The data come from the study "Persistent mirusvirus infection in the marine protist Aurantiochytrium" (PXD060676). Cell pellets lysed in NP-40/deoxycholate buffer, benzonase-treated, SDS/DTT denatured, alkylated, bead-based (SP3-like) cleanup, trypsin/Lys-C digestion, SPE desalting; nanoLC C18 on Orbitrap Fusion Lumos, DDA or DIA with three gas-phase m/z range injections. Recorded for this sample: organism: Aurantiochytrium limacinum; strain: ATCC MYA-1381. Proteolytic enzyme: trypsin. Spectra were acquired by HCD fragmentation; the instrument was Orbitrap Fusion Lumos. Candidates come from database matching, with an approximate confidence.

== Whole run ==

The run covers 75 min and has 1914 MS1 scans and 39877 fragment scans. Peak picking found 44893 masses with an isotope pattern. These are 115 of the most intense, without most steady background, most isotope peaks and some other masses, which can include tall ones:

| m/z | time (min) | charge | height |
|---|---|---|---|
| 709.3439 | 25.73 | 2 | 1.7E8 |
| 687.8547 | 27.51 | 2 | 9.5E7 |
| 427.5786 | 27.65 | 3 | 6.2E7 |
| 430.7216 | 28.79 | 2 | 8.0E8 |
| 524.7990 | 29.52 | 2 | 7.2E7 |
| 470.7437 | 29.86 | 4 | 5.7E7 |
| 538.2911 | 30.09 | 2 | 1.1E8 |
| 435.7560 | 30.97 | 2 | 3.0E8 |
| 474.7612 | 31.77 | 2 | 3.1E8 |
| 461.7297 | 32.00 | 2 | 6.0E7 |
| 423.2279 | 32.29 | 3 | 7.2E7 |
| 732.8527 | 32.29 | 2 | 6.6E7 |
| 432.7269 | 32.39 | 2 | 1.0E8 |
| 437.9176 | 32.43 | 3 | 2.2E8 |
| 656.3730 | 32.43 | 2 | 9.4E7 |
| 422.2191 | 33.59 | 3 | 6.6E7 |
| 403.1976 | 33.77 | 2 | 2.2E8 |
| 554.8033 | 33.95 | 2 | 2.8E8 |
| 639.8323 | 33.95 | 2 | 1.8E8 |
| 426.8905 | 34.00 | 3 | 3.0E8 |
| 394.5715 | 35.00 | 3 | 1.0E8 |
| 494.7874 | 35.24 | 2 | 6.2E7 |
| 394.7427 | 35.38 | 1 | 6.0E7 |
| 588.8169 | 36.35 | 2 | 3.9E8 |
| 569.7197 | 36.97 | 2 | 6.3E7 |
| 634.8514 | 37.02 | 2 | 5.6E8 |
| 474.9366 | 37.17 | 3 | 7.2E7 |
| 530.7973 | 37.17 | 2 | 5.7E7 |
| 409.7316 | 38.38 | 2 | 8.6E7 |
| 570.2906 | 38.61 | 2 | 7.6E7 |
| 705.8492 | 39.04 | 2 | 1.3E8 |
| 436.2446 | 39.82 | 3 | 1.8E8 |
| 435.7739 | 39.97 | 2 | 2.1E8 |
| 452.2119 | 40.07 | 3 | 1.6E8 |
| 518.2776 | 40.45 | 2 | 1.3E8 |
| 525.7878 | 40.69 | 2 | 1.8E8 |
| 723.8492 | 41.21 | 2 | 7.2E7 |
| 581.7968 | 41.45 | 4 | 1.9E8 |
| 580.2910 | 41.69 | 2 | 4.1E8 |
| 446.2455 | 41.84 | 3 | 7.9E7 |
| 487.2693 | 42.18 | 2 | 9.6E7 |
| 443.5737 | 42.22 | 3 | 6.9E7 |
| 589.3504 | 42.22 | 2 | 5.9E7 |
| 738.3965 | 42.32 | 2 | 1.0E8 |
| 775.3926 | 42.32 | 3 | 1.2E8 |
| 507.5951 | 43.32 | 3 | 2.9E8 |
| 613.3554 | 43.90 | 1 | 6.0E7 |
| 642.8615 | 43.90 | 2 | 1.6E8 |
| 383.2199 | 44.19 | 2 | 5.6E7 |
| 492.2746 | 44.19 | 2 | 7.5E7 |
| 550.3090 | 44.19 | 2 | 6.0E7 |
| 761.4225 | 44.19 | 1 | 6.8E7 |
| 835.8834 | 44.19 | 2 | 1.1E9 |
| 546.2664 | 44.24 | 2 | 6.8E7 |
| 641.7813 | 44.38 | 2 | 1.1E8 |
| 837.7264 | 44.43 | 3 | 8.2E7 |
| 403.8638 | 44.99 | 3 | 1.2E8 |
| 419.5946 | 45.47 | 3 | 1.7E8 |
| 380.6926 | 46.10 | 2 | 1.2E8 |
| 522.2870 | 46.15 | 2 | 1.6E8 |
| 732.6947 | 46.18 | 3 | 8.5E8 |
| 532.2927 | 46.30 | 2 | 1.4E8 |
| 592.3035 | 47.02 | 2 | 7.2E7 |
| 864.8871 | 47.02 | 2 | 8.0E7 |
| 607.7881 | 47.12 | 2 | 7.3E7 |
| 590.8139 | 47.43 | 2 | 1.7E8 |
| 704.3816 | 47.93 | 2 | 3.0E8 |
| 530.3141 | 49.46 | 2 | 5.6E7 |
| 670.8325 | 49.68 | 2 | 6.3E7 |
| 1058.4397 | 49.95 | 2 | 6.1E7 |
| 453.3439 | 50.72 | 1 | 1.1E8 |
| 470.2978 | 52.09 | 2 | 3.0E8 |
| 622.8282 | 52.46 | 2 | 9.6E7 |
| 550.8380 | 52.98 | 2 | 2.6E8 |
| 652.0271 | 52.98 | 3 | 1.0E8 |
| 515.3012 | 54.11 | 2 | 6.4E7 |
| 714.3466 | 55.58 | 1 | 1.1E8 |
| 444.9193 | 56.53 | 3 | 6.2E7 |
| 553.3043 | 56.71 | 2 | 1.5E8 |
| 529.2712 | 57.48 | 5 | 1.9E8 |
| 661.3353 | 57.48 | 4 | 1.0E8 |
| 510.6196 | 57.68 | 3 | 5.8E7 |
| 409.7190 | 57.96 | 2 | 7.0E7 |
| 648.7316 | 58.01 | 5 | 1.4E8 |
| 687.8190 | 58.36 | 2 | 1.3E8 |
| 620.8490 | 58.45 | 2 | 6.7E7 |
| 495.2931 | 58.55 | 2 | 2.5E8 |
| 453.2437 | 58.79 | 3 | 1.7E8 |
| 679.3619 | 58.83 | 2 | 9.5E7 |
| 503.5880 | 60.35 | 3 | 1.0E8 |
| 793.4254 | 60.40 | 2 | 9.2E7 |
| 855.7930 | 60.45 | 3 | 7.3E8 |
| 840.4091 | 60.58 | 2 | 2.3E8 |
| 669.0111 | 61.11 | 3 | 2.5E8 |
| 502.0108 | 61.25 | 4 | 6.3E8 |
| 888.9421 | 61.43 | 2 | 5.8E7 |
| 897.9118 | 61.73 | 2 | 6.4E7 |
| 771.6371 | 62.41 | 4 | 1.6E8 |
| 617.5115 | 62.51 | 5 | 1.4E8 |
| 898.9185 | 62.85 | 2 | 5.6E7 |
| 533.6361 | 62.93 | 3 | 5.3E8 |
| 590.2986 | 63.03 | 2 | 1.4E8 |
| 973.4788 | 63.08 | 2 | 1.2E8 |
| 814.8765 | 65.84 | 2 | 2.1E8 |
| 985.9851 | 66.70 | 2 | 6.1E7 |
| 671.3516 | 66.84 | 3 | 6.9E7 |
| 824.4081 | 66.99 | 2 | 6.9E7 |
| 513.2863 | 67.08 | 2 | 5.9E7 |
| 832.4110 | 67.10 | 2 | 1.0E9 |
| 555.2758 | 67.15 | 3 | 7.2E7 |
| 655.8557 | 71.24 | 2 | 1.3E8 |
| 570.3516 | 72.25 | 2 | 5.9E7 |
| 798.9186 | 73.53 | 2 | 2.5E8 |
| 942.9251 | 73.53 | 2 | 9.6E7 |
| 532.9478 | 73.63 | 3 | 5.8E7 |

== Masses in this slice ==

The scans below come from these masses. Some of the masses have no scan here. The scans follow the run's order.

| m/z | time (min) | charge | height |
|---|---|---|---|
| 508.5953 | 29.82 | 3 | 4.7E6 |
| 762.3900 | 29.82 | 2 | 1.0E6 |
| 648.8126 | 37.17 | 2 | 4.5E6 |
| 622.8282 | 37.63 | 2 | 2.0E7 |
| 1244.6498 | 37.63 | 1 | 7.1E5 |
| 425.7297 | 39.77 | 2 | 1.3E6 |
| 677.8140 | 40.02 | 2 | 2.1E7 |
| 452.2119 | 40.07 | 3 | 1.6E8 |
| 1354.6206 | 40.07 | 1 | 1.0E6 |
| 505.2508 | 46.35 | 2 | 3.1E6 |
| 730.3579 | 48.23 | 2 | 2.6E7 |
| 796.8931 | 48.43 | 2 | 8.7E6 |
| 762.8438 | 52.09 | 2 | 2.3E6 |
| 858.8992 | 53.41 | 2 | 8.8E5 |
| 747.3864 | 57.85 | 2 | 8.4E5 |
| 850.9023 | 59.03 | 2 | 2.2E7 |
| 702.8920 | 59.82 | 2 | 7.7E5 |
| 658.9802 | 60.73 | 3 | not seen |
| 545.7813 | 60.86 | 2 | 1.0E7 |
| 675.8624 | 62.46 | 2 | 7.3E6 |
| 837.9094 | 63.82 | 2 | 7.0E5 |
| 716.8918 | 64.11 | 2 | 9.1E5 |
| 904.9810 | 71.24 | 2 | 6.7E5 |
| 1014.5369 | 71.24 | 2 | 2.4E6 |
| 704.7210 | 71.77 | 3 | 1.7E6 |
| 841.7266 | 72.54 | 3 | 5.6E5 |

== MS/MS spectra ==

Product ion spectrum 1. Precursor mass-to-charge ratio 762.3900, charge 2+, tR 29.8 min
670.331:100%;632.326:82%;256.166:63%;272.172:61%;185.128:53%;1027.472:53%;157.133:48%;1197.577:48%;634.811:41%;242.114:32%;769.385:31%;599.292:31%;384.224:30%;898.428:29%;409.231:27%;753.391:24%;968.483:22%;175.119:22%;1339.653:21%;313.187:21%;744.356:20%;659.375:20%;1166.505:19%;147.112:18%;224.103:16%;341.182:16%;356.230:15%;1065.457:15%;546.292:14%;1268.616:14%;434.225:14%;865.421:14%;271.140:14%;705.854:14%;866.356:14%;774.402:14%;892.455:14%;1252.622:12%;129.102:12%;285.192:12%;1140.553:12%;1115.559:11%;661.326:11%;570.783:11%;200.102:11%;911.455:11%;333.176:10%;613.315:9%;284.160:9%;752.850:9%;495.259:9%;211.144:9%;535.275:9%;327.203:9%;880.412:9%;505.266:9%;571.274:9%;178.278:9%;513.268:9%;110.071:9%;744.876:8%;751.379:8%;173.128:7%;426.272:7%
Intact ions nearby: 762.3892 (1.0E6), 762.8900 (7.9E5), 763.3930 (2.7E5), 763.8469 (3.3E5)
Potential peptides:
1) IANGSLGHDIHHPR 0.90
Ions assigned:
  175.12 y1+
  272.17 y2+
  409.23 y3+
  546.29 y4+
  659.38 y5+
  774.40 y6+
  911.46 y7+
  968.48 y8+
  613.32 y11++
  1339.65 y12+
  670.33 y12++
  705.85 y13++
  185.13 b2+
  865.42 b9+
  1115.56 b11+
  1252.62 b12+
  661.33 y12-H2O++
  157.13 a2+
  753.39 parent-H2O++
  110.07 imm(H)

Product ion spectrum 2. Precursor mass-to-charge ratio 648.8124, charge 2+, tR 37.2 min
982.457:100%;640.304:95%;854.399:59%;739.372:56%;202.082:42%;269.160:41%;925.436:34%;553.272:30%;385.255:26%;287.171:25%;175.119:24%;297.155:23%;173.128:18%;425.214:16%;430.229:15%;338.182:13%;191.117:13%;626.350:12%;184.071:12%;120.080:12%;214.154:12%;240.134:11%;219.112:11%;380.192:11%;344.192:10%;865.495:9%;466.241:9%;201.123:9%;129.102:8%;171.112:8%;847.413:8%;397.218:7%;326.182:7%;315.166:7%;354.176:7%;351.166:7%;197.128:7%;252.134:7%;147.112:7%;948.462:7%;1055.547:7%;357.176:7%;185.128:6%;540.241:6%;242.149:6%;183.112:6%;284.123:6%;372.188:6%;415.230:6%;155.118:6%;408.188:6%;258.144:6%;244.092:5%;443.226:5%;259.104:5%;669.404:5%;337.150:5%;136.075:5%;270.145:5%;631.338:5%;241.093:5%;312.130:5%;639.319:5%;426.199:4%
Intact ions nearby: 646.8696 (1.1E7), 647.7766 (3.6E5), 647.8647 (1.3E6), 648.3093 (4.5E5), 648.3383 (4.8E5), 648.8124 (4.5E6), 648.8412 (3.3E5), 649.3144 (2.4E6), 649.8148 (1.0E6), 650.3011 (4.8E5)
Potential peptides:
1) FAETSEEVEVR with an M+1 precursor 0.75
Ions assigned:
  175.12 y1+
  631.34 y5+
  847.41 y7+
  948.46 y8+
  219.11 b2+
  191.12 a2+
  120.08 imm(F)

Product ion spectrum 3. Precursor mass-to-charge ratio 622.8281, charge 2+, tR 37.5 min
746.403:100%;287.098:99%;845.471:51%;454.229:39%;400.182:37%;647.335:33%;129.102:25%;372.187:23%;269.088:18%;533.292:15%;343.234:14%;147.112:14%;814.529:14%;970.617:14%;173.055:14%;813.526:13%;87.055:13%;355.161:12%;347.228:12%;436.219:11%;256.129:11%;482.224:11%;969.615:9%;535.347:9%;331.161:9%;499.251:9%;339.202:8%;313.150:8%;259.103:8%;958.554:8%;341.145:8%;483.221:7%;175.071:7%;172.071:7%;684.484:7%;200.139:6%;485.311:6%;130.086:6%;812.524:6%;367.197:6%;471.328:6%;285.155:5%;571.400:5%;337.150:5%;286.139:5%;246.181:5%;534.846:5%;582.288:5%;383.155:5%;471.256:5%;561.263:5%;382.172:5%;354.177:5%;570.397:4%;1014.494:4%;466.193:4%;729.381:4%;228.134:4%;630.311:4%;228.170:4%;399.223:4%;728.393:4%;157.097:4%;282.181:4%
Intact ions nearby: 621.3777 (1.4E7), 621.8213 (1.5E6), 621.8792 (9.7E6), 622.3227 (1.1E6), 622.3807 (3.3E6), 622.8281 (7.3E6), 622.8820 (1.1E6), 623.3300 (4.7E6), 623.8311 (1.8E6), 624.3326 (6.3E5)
Potential peptides:
1) DGNLVVNGQ[+0.9840]TVK 0.95
Ions assigned:
  147.11 y1+
  246.18 y2+
  347.23 y3+
  533.29 y5+
  647.34 y6+
  746.40 y7+
  845.47 y8+
  958.55 y9+
  173.06 b2+
  287.10 b3+
  400.18 b4+
  499.25 b5+
  129.10 y1-H2O+
  130.09 y1-NH3+
  228.17 y2-H2O+
  630.31 y6-NH3+
  728.39 y7-H2O+
  729.38 y7-NH3+
  269.09 b3-H2O+
  382.17 b4-H2O+
  383.16 b4-NH3+
  482.22 b5-NH3+
  259.10 a3+
  372.19 a4+
  471.26 a5+
  172.07 internal GN
  200.14 internal NL-CO
  228.13 internal NL
  285.16 internal GNL
  87.06 imm(N)

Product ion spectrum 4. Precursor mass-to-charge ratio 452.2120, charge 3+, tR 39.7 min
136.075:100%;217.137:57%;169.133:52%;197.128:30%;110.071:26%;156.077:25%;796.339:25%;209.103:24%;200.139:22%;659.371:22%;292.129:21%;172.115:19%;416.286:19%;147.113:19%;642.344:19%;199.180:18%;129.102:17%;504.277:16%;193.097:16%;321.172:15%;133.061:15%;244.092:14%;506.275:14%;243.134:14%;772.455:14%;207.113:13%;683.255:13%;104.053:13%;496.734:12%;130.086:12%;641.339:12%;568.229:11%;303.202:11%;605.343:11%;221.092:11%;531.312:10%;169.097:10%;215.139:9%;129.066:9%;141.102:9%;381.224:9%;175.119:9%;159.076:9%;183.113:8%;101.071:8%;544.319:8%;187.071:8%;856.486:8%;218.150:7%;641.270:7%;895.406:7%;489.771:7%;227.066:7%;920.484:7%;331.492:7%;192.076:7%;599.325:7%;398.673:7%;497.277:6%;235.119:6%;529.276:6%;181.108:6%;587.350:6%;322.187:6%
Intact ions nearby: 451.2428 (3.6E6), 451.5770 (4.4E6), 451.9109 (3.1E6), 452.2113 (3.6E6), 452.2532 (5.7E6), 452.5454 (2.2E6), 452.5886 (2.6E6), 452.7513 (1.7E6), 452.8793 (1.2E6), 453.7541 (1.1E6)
Potential peptides:
1) AGYAPVLDCHTAH 0.99
Ions assigned:
  156.08 y1+
  568.23 y5+
  683.26 y6+
  796.34 y7+
  398.67 y7++
  895.41 y8+
  496.73 y9++
  129.07 b2+
  292.13 b3+
  209.10 y2-H2O+
  101.07 a2+
  110.07 imm(H)
  136.08 imm(Y)

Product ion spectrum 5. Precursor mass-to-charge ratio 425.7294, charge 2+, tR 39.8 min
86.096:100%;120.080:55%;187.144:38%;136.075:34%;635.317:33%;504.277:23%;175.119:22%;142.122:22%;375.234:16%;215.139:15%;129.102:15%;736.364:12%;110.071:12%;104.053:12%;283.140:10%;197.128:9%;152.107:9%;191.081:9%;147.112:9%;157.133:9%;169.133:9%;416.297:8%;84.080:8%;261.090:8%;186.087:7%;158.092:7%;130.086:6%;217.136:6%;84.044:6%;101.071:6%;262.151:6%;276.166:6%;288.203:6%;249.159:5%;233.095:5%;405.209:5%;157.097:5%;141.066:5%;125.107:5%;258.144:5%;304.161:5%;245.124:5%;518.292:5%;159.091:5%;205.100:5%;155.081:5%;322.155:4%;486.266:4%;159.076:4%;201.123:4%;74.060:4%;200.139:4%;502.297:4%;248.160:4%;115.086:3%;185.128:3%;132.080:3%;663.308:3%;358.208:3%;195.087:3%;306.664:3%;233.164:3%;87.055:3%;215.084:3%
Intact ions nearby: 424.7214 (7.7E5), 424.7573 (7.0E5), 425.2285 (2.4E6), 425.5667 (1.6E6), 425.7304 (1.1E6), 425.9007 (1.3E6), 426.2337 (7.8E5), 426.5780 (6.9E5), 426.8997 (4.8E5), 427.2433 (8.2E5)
Potential peptides:
1) LTMELSR with an M+1 precursor 0.99
Ions assigned:
  175.12 y1+
  262.15 y2+
  375.23 y3+
  504.28 y4+
  635.32 y5+
  736.36 y6+
  215.14 b2+
  158.09 y1-NH3+
  245.12 y2-NH3+
  358.21 y3-NH3+
  486.27 y4-H2O+
  197.13 b2-H2O+
  187.14 a2+
  201.12 internal LS
  205.10 internal TM-CO
  215.08 internal TM-H2O
  233.10 internal TM
  261.09 internal ME
  74.06 imm(T)
  84.04 imm(E-H2O)
  86.10 imm(L/I)
  104.05 imm(M)

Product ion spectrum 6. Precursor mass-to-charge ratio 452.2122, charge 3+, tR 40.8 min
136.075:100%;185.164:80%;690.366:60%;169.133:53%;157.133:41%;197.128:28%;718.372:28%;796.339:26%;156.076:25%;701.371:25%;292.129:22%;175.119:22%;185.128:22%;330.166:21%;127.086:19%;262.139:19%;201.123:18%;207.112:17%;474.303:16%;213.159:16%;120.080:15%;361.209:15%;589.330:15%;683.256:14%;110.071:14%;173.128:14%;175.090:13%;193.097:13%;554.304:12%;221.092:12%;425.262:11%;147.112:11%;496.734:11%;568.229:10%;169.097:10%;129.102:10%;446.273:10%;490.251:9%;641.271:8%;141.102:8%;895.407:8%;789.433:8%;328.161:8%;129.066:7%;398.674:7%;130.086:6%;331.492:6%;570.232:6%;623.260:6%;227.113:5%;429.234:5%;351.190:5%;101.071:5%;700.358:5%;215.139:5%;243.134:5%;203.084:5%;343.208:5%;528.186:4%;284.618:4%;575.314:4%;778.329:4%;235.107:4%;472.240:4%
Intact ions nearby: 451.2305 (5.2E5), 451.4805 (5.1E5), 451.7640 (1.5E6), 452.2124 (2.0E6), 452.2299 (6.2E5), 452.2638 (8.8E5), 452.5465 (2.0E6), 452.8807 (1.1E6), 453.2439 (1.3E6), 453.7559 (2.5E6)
Same precursor as scan 4. Shared peaks include that scan's b3+, y1+, y5+, y6+, y7+, y7++, y8+ and y9++.
Potential peptides:
1) AGYAPVLDCHTAH 0.99
Ions assigned:
  156.08 y1+
  227.11 y2+
  328.16 y3+
  568.23 y5+
  284.62 y5++
  683.26 y6+
  796.34 y7+
  398.67 y7++
  895.41 y8+
  496.73 y9++
  129.07 b2+
  292.13 b3+
  778.33 y7-H2O+
  101.07 a2+
  110.07 imm(H)
  136.08 imm(Y)

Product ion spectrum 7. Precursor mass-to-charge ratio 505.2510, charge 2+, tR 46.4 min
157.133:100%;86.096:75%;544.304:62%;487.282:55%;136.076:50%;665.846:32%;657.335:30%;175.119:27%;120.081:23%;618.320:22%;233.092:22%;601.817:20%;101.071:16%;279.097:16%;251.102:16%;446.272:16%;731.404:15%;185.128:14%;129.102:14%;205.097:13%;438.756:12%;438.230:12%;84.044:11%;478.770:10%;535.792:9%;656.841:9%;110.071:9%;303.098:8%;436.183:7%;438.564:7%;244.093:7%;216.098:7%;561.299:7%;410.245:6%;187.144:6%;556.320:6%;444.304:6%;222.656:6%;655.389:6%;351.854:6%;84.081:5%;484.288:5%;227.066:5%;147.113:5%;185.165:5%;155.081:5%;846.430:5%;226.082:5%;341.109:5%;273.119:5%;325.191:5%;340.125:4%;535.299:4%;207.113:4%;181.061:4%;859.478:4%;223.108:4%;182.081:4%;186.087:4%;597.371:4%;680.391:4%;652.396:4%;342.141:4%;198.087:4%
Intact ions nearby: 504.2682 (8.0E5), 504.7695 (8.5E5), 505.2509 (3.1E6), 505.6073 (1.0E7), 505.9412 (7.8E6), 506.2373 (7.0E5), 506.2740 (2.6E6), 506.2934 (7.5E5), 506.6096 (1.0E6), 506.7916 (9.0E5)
Potential peptides:
1) YDLGDTLGR 0.95
Ions assigned:
  175.12 y1+
  446.27 y4+
  561.30 y5+
  618.32 y6+
  731.40 y7+
  846.43 y8+
  279.10 b2+
  251.10 a2+
  86.10 imm(L/I)
  136.08 imm(Y)

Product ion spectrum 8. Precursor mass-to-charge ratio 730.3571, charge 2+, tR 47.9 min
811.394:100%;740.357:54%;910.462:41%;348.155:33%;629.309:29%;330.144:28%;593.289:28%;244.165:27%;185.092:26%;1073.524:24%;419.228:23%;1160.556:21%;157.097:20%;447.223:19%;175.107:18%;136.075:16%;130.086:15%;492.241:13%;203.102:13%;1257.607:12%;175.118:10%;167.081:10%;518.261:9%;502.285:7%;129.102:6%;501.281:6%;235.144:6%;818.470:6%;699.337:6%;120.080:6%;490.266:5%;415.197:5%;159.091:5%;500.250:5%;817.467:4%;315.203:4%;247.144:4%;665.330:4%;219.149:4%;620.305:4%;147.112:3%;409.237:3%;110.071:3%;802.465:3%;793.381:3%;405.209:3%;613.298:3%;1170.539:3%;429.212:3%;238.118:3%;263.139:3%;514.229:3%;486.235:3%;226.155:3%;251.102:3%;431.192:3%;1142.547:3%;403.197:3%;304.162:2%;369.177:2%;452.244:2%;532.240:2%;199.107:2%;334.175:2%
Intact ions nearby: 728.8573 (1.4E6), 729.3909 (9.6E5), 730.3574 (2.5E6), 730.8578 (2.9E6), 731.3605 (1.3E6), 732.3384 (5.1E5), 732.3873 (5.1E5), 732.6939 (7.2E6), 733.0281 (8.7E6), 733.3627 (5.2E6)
Potential peptides:
1) TTPSYVAFTSTER 0.99
Ions assigned:
  175.12 y1+
  304.16 y2+
  405.21 y3+
  492.24 y4+
  593.29 y5+
  740.36 y6+
  811.39 y7+
  910.46 y8+
  1073.52 y9+
  1160.56 y10+
  1257.61 y11+
  629.31 y11++
  203.10 b2+
  793.38 y7-H2O+
  447.22 y8-NH3++
  1142.55 y10-H2O+
  620.31 y11-H2O++
  185.09 b2-H2O+
  369.18 b4-H2O+
  532.24 b5-H2O+
  175.11 a2+
  199.11 internal TP
  235.14 internal YV-CO
  251.10 internal SY
  263.14 internal YV
  330.14 internal PSY-H2O
  334.18 internal YVA
  348.16 internal PSY
  419.23 internal VAFT
  518.26 internal PSYVA
  665.33 internal PSYVAF
  120.08 imm(F)
  136.08 imm(Y)

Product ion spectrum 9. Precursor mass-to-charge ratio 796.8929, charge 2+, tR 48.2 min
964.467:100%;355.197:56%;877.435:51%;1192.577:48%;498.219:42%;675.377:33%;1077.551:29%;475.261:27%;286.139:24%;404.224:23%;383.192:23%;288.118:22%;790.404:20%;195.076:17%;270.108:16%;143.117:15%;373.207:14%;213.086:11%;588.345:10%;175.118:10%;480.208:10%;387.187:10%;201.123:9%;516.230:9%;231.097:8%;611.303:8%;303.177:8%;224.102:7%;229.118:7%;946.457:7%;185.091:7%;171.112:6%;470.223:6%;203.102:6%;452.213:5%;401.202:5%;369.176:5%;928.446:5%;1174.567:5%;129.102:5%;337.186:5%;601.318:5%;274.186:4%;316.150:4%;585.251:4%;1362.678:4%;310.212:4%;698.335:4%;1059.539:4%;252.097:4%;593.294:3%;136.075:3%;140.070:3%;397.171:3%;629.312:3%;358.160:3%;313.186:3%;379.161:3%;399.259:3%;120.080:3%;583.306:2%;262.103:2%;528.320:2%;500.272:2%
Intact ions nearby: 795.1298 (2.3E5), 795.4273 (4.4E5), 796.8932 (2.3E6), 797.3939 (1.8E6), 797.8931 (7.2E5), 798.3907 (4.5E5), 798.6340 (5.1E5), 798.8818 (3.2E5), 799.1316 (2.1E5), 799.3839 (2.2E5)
Potential peptides: none found

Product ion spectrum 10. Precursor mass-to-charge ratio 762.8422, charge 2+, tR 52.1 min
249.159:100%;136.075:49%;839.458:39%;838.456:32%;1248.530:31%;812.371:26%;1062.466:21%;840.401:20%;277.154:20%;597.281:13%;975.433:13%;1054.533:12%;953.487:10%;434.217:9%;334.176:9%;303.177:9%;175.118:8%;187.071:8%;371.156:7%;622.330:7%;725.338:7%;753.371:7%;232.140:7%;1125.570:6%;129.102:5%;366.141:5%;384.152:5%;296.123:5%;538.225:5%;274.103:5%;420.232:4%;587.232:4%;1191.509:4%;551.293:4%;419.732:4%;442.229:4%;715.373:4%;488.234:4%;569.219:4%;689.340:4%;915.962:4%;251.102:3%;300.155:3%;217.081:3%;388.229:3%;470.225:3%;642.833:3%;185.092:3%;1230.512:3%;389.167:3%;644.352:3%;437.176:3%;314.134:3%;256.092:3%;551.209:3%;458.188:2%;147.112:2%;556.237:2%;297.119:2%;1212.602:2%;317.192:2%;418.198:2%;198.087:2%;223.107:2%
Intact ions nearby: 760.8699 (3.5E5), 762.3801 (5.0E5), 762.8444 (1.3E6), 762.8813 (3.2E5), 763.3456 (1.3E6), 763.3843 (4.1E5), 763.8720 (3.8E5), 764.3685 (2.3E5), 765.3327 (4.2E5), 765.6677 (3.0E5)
Potential peptides:
1) YIGESYAQYM[+15.9949]AGR 0.99
Ions assigned:
  175.12 y1+
  232.14 y2+
  303.18 y3+
  812.37 y7+
  975.43 y8+
  1062.47 y9+
  1191.51 y10+
  1248.53 y11+
  277.15 b2+
  334.18 b3+
  1230.51 y11-H2O+
  249.16 a2+
  187.07 internal GE
  217.08 internal ES
  223.11 internal SY-CO
  251.10 internal SY
  256.09 internal GES-H2O
  274.10 internal GES
  300.16 internal IGE
  136.08 imm(Y)

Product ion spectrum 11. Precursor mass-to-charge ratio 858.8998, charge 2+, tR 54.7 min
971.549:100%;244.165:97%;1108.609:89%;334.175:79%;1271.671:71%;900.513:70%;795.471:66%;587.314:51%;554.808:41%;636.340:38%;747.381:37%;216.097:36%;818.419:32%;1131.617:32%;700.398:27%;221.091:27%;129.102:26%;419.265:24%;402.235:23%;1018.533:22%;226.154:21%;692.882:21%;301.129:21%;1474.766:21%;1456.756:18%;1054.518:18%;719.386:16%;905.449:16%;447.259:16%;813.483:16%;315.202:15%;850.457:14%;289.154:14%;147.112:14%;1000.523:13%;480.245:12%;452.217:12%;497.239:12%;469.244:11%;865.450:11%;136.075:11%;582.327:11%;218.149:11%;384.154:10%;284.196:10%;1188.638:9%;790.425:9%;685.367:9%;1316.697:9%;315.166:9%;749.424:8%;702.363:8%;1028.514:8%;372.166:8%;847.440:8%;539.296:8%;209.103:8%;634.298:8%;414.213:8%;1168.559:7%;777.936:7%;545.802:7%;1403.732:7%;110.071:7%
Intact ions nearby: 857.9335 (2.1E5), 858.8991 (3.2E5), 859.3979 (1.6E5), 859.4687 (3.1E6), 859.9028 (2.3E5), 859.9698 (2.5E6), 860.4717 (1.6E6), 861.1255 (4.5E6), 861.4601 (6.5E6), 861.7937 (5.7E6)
Potential peptides:
1) SQVSM[+15.9949]NPYNTVFDAK 0.90
Ions assigned:
  147.11 y1+
  218.15 y2+
  480.25 y4+
  1054.52 y9+
  1168.56 y10+
  216.10 b2+
  315.17 b3+
  129.10 y1-H2O+
  136.08 imm(Y)

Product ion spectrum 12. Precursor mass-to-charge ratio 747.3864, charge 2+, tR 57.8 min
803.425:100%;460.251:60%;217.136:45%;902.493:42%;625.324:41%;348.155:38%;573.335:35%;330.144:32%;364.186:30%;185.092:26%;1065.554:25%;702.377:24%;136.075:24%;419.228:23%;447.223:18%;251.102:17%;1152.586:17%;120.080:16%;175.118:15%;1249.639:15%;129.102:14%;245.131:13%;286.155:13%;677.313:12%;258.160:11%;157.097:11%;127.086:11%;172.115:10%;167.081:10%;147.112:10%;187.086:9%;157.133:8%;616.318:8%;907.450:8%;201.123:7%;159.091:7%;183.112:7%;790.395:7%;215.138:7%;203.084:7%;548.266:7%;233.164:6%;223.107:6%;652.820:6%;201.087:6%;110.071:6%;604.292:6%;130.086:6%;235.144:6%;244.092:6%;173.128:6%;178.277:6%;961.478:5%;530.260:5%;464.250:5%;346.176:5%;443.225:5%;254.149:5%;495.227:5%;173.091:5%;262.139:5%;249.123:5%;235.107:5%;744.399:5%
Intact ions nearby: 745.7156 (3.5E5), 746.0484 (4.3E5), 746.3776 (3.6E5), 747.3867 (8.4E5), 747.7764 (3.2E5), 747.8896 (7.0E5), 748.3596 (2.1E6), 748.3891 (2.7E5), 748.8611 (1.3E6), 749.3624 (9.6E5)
Potential peptides:
1) MLPSYVTEIPTSR 0.99
Ions assigned:
  175.12 y1+
  460.25 y4+
  573.34 y5+
  702.38 y6+
  803.43 y7+
  902.49 y8+
  1065.55 y9+
  1152.59 y10+
  1249.64 y11+
  625.32 y11++
  245.13 b2+
  346.18 y3-NH3+
  443.23 y4-NH3+
  616.32 y11-H2O++
  217.14 a2+
  157.10 internal PS-CO
  167.08 internal PS-H2O
  173.13 internal VT-CO
  183.11 internal VT-H2O
  185.09 internal PS
  201.12 internal VT
  223.11 internal SY-CO
  251.10 internal SY
  330.14 internal PSY-H2O
  348.16 internal PSY
  364.19 internal YVT
  447.22 internal PSYV
  677.31 internal PSYVTE
  136.08 imm(Y)

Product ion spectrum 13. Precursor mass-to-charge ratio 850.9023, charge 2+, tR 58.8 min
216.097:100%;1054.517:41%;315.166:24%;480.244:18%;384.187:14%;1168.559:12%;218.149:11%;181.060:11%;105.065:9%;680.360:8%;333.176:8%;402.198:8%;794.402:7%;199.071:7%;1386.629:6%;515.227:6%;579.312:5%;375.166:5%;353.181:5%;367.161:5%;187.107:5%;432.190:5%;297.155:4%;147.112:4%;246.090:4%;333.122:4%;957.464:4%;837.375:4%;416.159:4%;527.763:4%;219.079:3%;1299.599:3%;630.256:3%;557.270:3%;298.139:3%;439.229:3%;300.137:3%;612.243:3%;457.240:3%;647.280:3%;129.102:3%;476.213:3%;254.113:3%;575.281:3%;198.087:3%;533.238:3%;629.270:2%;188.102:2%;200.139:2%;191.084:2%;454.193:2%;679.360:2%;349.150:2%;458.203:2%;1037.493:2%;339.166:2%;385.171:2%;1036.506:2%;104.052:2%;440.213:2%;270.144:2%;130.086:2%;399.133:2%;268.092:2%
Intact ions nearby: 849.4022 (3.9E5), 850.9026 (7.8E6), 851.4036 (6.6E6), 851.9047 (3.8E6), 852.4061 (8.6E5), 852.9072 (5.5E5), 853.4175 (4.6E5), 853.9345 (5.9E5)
Relative to scan 11, this peptide measures about 16.00 Da lighter. Recurring here: scan 11's b2+, b3+, y1+, y2+, y4+, y9+ and y10+.
Potential peptides:
1) SQVSMNPYNTVFDAK 0.99
Ions assigned:
  147.11 y1+
  218.15 y2+
  333.18 y3+
  480.24 y4+
  579.31 y5+
  680.36 y6+
  794.40 y7+
  957.46 y8+
  1054.52 y9+
  527.76 y9++
  1168.56 y10+
  1299.60 y11+
  1386.63 y12+
  216.10 b2+
  315.17 b3+
  402.20 b4+
  533.24 b5+
  647.28 b6+
  129.10 y1-H2O+
  130.09 y1-NH3+
  200.14 y2-H2O+
  1036.51 y9-H2O+
  1037.49 y9-NH3+
  198.09 b2-H2O+
  199.07 b2-NH3+
  297.16 b3-H2O+
  298.14 b3-NH3+
  384.19 b4-H2O+
  385.17 b4-NH3+
  515.23 b5-H2O+
  629.27 b6-H2O+
  630.26 b6-NH3+
  188.10 a2+
  187.11 internal VS
  191.08 internal SM-CO
  219.08 internal SM
  246.09 internal MN
  333.12 internal SMN
  375.17 internal NPY
  432.19 internal VSMN
  476.21 internal PYNT
  575.28 internal PYNTV
  104.05 imm(M)

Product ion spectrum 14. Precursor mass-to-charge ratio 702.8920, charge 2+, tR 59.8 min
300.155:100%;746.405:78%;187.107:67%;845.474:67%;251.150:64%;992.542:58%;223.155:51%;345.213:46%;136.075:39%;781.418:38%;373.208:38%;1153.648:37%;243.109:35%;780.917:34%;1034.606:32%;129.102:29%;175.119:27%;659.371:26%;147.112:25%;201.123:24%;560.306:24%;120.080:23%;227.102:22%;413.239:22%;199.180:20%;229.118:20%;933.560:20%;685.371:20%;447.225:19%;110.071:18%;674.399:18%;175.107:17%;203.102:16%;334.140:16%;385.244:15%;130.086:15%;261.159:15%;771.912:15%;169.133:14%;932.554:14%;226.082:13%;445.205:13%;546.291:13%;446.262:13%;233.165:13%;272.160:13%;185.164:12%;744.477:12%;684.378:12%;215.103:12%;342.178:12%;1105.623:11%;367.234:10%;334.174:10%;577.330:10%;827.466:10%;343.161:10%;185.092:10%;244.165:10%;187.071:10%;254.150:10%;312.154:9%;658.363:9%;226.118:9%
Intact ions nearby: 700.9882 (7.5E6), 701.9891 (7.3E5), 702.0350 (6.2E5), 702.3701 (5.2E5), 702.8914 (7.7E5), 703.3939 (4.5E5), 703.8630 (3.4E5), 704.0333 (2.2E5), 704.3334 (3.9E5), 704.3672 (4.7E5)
Potential peptides: unidentified

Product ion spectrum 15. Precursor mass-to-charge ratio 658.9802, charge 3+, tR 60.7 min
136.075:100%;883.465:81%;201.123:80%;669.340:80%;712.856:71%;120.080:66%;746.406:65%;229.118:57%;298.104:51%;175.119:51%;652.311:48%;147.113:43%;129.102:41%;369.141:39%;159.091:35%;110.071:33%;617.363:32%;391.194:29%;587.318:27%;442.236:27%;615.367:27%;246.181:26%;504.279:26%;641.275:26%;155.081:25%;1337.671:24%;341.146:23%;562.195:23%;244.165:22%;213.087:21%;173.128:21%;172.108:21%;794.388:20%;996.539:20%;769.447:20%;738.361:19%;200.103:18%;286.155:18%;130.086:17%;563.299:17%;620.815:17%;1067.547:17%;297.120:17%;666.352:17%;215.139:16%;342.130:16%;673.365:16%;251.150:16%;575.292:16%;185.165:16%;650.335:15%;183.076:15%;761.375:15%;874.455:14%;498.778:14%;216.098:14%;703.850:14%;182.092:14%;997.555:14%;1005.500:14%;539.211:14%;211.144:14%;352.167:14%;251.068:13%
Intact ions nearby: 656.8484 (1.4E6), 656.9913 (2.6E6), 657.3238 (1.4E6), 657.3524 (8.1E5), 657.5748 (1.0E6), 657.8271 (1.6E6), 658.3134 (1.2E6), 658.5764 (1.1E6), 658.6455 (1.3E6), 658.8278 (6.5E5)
Potential peptides:
1) QADAYSPDELHELISER with an M+2 precursor 0.99
Ions assigned:
  175.12 y1+
  391.19 y3+
  504.28 y4+
  617.36 y5+
  746.41 y6+
  883.47 y7+
  442.24 y7++
  498.78 y8++
  563.30 y9++
  620.82 y10++
  1337.67 y11+
  669.34 y11++
  712.86 y12++
  794.39 y13++
  200.10 b2+
  286.16 y2-H2O+
  703.85 y12-H2O++
  182.09 b2-H2O+
  183.08 b2-NH3+
  297.12 b3-H2O+
  298.10 b3-NH3+
  369.14 b4-NH3+
  172.11 a2+
  652.31 parent-H2O+++
  173.13 internal IS-CO
  201.12 internal IS
  213.09 internal PD
  251.15 internal LH
  342.13 internal PDE
  110.07 imm(H)
  136.08 imm(Y)

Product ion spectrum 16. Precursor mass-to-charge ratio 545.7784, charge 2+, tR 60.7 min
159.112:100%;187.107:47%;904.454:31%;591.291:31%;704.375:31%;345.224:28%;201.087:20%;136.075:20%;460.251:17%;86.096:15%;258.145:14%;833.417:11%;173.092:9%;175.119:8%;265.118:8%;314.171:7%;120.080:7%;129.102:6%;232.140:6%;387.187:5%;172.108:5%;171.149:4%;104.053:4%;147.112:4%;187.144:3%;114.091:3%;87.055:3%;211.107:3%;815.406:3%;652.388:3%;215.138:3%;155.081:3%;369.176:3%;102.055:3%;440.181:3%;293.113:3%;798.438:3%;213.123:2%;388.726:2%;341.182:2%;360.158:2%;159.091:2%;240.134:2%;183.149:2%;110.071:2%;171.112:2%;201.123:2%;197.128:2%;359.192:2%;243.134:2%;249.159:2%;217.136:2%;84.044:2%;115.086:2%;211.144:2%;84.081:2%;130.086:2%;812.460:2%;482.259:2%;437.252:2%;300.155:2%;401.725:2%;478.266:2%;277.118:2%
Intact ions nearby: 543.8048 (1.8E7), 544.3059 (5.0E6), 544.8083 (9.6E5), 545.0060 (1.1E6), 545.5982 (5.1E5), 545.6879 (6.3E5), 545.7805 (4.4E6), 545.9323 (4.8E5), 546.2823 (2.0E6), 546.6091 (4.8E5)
Potential peptides:
1) SVAELMDIGR 0.45
2) SVAELMDLGR 0.45
Mass alone cannot separate the I and L versions.
Ions assigned (best match):
  175.12 y1+
  232.14 y2+
  345.22 y3+
  460.25 y4+
  591.29 y5+
  704.38 y6+
  833.42 y7+
  904.45 y8+
  187.11 b2+
  258.15 b3+
  387.19 b4+
  815.41 y7-H2O+
  240.13 b3-H2O+
  369.18 b4-H2O+
  482.26 b5-H2O+
  159.11 a2+
  359.19 a4+
  171.11 internal VA
  173.09 internal AE-CO
  201.09 internal AE
  215.14 internal EL-CO
  243.13 internal EL
  300.16 internal VAE
  314.17 internal AEL
  360.16 internal LMD
  84.04 imm(E-H2O)
  86.10 imm(L/I)
  102.06 imm(E)
  104.05 imm(M)

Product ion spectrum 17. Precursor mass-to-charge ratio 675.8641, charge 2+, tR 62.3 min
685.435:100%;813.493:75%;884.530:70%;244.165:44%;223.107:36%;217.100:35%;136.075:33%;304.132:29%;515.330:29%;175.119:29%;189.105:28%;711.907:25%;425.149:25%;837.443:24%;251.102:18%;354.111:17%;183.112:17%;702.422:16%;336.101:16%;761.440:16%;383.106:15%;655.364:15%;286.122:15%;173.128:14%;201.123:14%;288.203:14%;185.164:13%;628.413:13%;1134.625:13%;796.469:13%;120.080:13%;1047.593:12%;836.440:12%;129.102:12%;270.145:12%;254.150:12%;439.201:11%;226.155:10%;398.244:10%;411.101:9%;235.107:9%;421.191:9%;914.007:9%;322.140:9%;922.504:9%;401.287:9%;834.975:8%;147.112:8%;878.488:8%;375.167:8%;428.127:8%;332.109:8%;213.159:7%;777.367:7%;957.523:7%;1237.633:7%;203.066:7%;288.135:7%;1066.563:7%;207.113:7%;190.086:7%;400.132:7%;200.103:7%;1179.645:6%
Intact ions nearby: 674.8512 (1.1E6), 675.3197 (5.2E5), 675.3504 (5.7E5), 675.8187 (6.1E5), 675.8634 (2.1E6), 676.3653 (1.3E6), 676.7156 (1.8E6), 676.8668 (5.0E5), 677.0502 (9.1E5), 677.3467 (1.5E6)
Potential peptides:
1) ICSYAQGLNLIR 0.99
Ions assigned:
  175.12 y1+
  288.20 y2+
  401.29 y3+
  515.33 y4+
  628.41 y5+
  685.44 y6+
  813.49 y7+
  884.53 y8+
  1047.59 y9+
  1134.63 y10+
  1237.63 y11+
  217.10 b2+
  304.13 b3+
  796.47 y7-NH3+
  286.12 b3-H2O+
  189.11 a2+
  200.10 internal AQ
  207.11 internal YA-CO
  223.11 internal SY-CO
  235.11 internal YA
  251.10 internal SY
  322.14 internal SYA
  336.10 internal CSY-H2O
  354.11 internal CSY
  425.15 internal CSYA
  136.08 imm(Y)

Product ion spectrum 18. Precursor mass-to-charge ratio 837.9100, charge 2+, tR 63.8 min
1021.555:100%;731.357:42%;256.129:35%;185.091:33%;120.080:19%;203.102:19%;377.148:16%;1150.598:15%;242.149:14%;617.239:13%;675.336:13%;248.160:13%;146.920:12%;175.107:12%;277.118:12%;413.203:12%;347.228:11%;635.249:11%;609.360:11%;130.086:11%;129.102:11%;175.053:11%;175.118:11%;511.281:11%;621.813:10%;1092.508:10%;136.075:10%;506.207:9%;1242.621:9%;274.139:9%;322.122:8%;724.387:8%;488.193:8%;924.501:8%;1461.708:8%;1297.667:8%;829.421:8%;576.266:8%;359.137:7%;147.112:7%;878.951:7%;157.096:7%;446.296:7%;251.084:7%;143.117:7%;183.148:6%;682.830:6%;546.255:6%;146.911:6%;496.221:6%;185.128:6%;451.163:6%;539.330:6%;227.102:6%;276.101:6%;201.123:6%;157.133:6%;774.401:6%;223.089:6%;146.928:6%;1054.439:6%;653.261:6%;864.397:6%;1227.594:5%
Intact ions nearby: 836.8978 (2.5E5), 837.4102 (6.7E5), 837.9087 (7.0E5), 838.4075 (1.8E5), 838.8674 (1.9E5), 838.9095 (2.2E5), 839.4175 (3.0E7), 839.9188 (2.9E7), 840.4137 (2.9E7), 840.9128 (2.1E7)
Potential peptides:
1) TTACFEPSLDYVVTK with an M+1 precursor 0.99
Ions assigned:
  147.11 y1+
  248.16 y2+
  347.23 y3+
  446.30 y4+
  609.36 y5+
  724.39 y6+
  924.50 y8+
  1021.56 y9+
  511.28 y9++
  1150.60 y10+
  1297.67 y11+
  203.10 b2+
  274.14 b3+
  377.15 b4+
  653.26 b6+
  129.10 y1-H2O+
  130.09 y1-NH3+
  185.09 b2-H2O+
  256.13 b3-H2O+
  359.14 b4-H2O+
  506.21 b5-H2O+
  635.25 b6-H2O+
  175.11 a2+
  175.05 internal AC
  201.12 internal SL
  223.09 internal CF-CO
  227.10 internal EP
  251.08 internal CF
  276.10 internal TAC
  277.12 internal FE
  322.12 internal ACF
  413.20 internal PSLD
  451.16 internal ACFE
  576.27 internal PSLDY
  675.34 internal PSLDYV
  120.08 imm(F)
  136.08 imm(Y)

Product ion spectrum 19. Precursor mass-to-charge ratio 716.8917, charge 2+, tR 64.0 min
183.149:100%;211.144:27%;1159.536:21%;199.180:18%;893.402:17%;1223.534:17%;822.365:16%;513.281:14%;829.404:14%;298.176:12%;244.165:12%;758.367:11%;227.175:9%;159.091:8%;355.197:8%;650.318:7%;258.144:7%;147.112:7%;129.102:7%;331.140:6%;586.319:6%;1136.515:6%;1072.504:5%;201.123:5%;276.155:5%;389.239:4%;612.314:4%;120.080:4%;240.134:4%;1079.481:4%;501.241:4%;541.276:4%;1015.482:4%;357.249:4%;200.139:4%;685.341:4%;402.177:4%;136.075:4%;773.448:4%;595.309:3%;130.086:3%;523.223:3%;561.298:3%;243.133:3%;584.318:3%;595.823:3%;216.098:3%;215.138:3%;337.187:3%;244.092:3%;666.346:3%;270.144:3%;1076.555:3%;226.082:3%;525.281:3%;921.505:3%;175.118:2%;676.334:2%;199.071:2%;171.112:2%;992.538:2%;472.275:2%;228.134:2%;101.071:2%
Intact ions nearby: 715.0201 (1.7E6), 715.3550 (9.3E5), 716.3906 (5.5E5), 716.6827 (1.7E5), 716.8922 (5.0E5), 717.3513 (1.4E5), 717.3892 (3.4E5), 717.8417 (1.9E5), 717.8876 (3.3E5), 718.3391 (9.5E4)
Potential peptides:
1) ILEDSEQLFLPK with an M+1 precursor 0.65
Ions assigned:
  147.11 y1+
  244.17 y2+
  357.25 y3+
  1076.56 y9+
  227.18 b2+
  129.10 y1-H2O+
  130.09 y1-NH3+
  199.18 a2+
  101.07 imm(Q)
  120.08 imm(F)

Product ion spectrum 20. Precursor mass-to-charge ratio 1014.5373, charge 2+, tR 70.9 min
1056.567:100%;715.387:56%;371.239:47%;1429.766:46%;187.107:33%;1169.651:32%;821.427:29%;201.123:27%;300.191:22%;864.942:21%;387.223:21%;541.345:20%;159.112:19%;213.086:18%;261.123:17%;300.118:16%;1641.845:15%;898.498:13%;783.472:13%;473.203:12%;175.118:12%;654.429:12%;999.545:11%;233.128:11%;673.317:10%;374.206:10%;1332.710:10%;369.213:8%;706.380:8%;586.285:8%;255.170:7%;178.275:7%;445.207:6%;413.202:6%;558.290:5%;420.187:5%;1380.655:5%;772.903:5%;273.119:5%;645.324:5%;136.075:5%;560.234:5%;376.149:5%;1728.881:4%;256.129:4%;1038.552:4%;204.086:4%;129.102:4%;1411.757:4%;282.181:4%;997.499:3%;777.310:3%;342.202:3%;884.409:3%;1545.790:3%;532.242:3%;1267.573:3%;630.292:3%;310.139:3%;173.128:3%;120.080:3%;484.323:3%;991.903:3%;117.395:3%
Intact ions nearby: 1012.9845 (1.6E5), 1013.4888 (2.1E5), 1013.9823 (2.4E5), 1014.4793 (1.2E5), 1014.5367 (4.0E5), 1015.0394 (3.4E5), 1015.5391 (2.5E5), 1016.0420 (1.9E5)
Potential peptides:
1) SVISPDPYIGTDE[+14.0157]VGLPVR 0.40
Ions assigned:
  175.12 y1+
  371.24 y3+
  484.32 y4+
  541.35 y5+
  783.47 y7+
  898.50 y8+
  999.55 y9+
  1056.57 y10+
  1169.65 y11+
  1332.71 y12+
  1429.77 y13+
  715.39 y13++
  772.90 y14++
  1641.85 y15+
  821.43 y15++
  1728.88 y16+
  864.94 y16++
  187.11 b2+
  300.19 b3+
  387.22 b4+
  1038.55 y10-H2O+
  1411.76 y13-H2O+
  706.38 y13-H2O++
  282.18 b3-H2O+
  369.21 b4-H2O+
  159.11 a2+
  173.13 internal IS-CO
  201.12 internal IS
  213.09 internal PD
  233.13 internal PY-CO
  261.12 internal PY
  300.12 internal SPD
  310.14 internal PDP
  374.21 internal PYI
  376.15 internal DPY
  413.20 internal ISPD
  473.20 internal PDPY
  586.29 internal PDPYI
  136.08 imm(Y)

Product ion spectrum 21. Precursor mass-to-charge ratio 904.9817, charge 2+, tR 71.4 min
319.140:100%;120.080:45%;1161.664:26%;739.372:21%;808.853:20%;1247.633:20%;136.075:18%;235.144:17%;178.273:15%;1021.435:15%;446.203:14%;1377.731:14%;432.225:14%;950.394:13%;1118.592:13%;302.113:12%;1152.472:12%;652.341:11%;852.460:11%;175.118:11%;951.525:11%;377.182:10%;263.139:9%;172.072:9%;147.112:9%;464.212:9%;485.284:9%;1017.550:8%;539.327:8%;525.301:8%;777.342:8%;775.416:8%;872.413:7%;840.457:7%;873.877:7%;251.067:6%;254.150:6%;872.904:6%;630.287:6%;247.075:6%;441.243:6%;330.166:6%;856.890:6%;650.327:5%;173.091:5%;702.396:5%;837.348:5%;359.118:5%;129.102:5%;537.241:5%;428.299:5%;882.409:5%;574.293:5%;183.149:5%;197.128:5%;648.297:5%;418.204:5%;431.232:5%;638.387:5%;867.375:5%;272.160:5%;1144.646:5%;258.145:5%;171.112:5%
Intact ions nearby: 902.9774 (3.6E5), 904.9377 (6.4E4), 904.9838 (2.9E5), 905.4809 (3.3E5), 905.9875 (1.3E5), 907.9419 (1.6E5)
Potential peptides:
1) NGFITDPIVLSPNHTIA 0.99
Ions assigned:
  441.24 y4+
  652.34 y6+
  739.37 y7+
  852.46 y8+
  951.53 y9+
  1161.66 y11+
  1377.73 y13+
  172.07 b2+
  319.14 b3+
  432.23 b4+
  648.30 b6+
  1144.65 y11-NH3+
  302.11 b3-NH3+
  630.29 b6-H2O+
  330.17 internal ITD
  120.08 imm(F)

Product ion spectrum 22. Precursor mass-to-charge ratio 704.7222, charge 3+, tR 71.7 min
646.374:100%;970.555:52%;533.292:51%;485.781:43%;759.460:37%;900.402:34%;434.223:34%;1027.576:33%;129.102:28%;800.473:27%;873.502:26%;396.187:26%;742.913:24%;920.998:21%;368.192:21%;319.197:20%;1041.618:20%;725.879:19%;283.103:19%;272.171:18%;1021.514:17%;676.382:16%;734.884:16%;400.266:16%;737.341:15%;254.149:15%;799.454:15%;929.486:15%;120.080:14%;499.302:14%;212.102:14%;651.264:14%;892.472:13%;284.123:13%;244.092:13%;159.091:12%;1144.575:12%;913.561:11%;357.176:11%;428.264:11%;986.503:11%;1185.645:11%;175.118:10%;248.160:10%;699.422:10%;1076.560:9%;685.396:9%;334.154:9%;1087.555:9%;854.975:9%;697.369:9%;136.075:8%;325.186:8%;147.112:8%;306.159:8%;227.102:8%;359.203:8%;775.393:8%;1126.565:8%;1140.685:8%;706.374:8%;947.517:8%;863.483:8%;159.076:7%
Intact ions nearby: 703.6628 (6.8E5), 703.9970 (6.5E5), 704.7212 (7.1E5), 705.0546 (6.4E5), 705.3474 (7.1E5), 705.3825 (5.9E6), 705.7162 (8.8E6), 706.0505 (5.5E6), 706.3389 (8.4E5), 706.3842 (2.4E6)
Potential peptides: none found

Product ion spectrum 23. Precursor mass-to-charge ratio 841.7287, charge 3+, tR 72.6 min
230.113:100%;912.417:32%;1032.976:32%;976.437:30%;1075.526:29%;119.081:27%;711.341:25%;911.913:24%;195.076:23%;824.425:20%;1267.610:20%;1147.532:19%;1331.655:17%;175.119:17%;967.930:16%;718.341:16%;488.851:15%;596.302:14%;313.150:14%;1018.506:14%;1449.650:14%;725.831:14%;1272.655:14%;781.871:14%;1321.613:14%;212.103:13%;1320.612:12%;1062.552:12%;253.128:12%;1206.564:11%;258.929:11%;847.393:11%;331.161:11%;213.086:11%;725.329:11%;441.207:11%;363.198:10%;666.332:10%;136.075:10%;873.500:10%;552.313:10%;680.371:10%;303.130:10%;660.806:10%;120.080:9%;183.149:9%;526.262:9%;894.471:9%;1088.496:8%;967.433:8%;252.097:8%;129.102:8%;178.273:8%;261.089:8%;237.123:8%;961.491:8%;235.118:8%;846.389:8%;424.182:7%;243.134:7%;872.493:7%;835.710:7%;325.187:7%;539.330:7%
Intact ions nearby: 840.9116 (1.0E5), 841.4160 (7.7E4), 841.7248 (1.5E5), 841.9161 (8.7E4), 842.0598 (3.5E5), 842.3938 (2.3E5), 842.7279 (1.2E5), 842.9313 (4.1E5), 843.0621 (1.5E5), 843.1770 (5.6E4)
Potential peptides:
1) TQTQLEMEIENMGGHLNAYTSR 0.99
Ions assigned:
  175.12 y1+
  363.20 y3+
  526.26 y4+
  711.34 y6+
  824.43 y7+
  961.49 y8+
  1018.51 y9+
  1075.53 y10+
  1206.56 y11+
  1320.61 y12+
  660.81 y12++
  1449.65 y13+
  725.33 y13++
  781.87 y14++
  846.39 y15++
  911.91 y16++
  976.44 y17++
  1032.98 y18++
  1147.53 y20++
  230.11 b2+
  331.16 b3+
  967.43 y17-H2O++
  967.93 y17-NH3++
  1088.50 y19-NH3++
  212.10 b2-H2O+
  213.09 b2-NH3+
  313.15 b3-H2O+
  441.21 b4-H2O+
  243.13 internal LE
  261.09 internal EM
  136.08 imm(Y)
  725.83 y13++ isotope
  912.42 y16++ isotope
  1321.61 y12+ isotope

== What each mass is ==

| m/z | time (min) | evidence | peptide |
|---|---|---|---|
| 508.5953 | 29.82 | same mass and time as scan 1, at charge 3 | IANGSLGHDIHHPR |
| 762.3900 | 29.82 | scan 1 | IANGSLGHDIHHPR |
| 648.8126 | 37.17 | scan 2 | FAETSEEVEVR with an M+1 precursor (uncertain) |
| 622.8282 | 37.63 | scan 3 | DGNLVVNGQ[+0.9840]TVK |
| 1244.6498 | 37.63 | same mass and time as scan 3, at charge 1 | DGNLVVNGQ[+0.9840]TVK |
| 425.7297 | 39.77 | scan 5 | LTMELSR with an M+1 precursor |
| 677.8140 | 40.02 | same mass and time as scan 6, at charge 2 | AGYAPVLDCHTAH |
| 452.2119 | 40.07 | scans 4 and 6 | AGYAPVLDCHTAH |
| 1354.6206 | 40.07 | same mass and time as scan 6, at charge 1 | AGYAPVLDCHTAH |
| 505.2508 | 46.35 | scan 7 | YDLGDTLGR |
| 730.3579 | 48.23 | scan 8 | TTPSYVAFTSTER |
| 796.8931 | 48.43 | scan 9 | unlabelled |
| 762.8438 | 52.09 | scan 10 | YIGESYAQYM[+15.9949]AGR |
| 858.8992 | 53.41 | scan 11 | SQVSM[+15.9949]NPYNTVFDAK |
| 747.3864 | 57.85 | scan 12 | MLPSYVTEIPTSR |
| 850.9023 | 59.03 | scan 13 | SQVSMNPYNTVFDAK |
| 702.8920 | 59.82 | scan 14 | unlabelled |
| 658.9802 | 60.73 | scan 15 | QADAYSPDELHELISER with an M+2 precursor |
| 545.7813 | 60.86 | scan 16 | SVAELMDIGR (I or L uncertain) |
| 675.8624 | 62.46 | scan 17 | ICSYAQGLNLIR |
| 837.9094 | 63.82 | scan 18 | TTACFEPSLDYVVTK with an M+1 precursor |
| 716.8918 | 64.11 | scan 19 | ILEDSEQLFLPK with an M+1 precursor (uncertain) |
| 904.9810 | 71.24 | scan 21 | NGFITDPIVLSPNHTIA |
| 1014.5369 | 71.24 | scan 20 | SVISPDPYIGTDE[+14.0157]VGLPVR (only a guess) |
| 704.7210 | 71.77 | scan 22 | unlabelled |
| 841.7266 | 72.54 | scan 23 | TQTQLEMEIENMGGHLNAYTSR |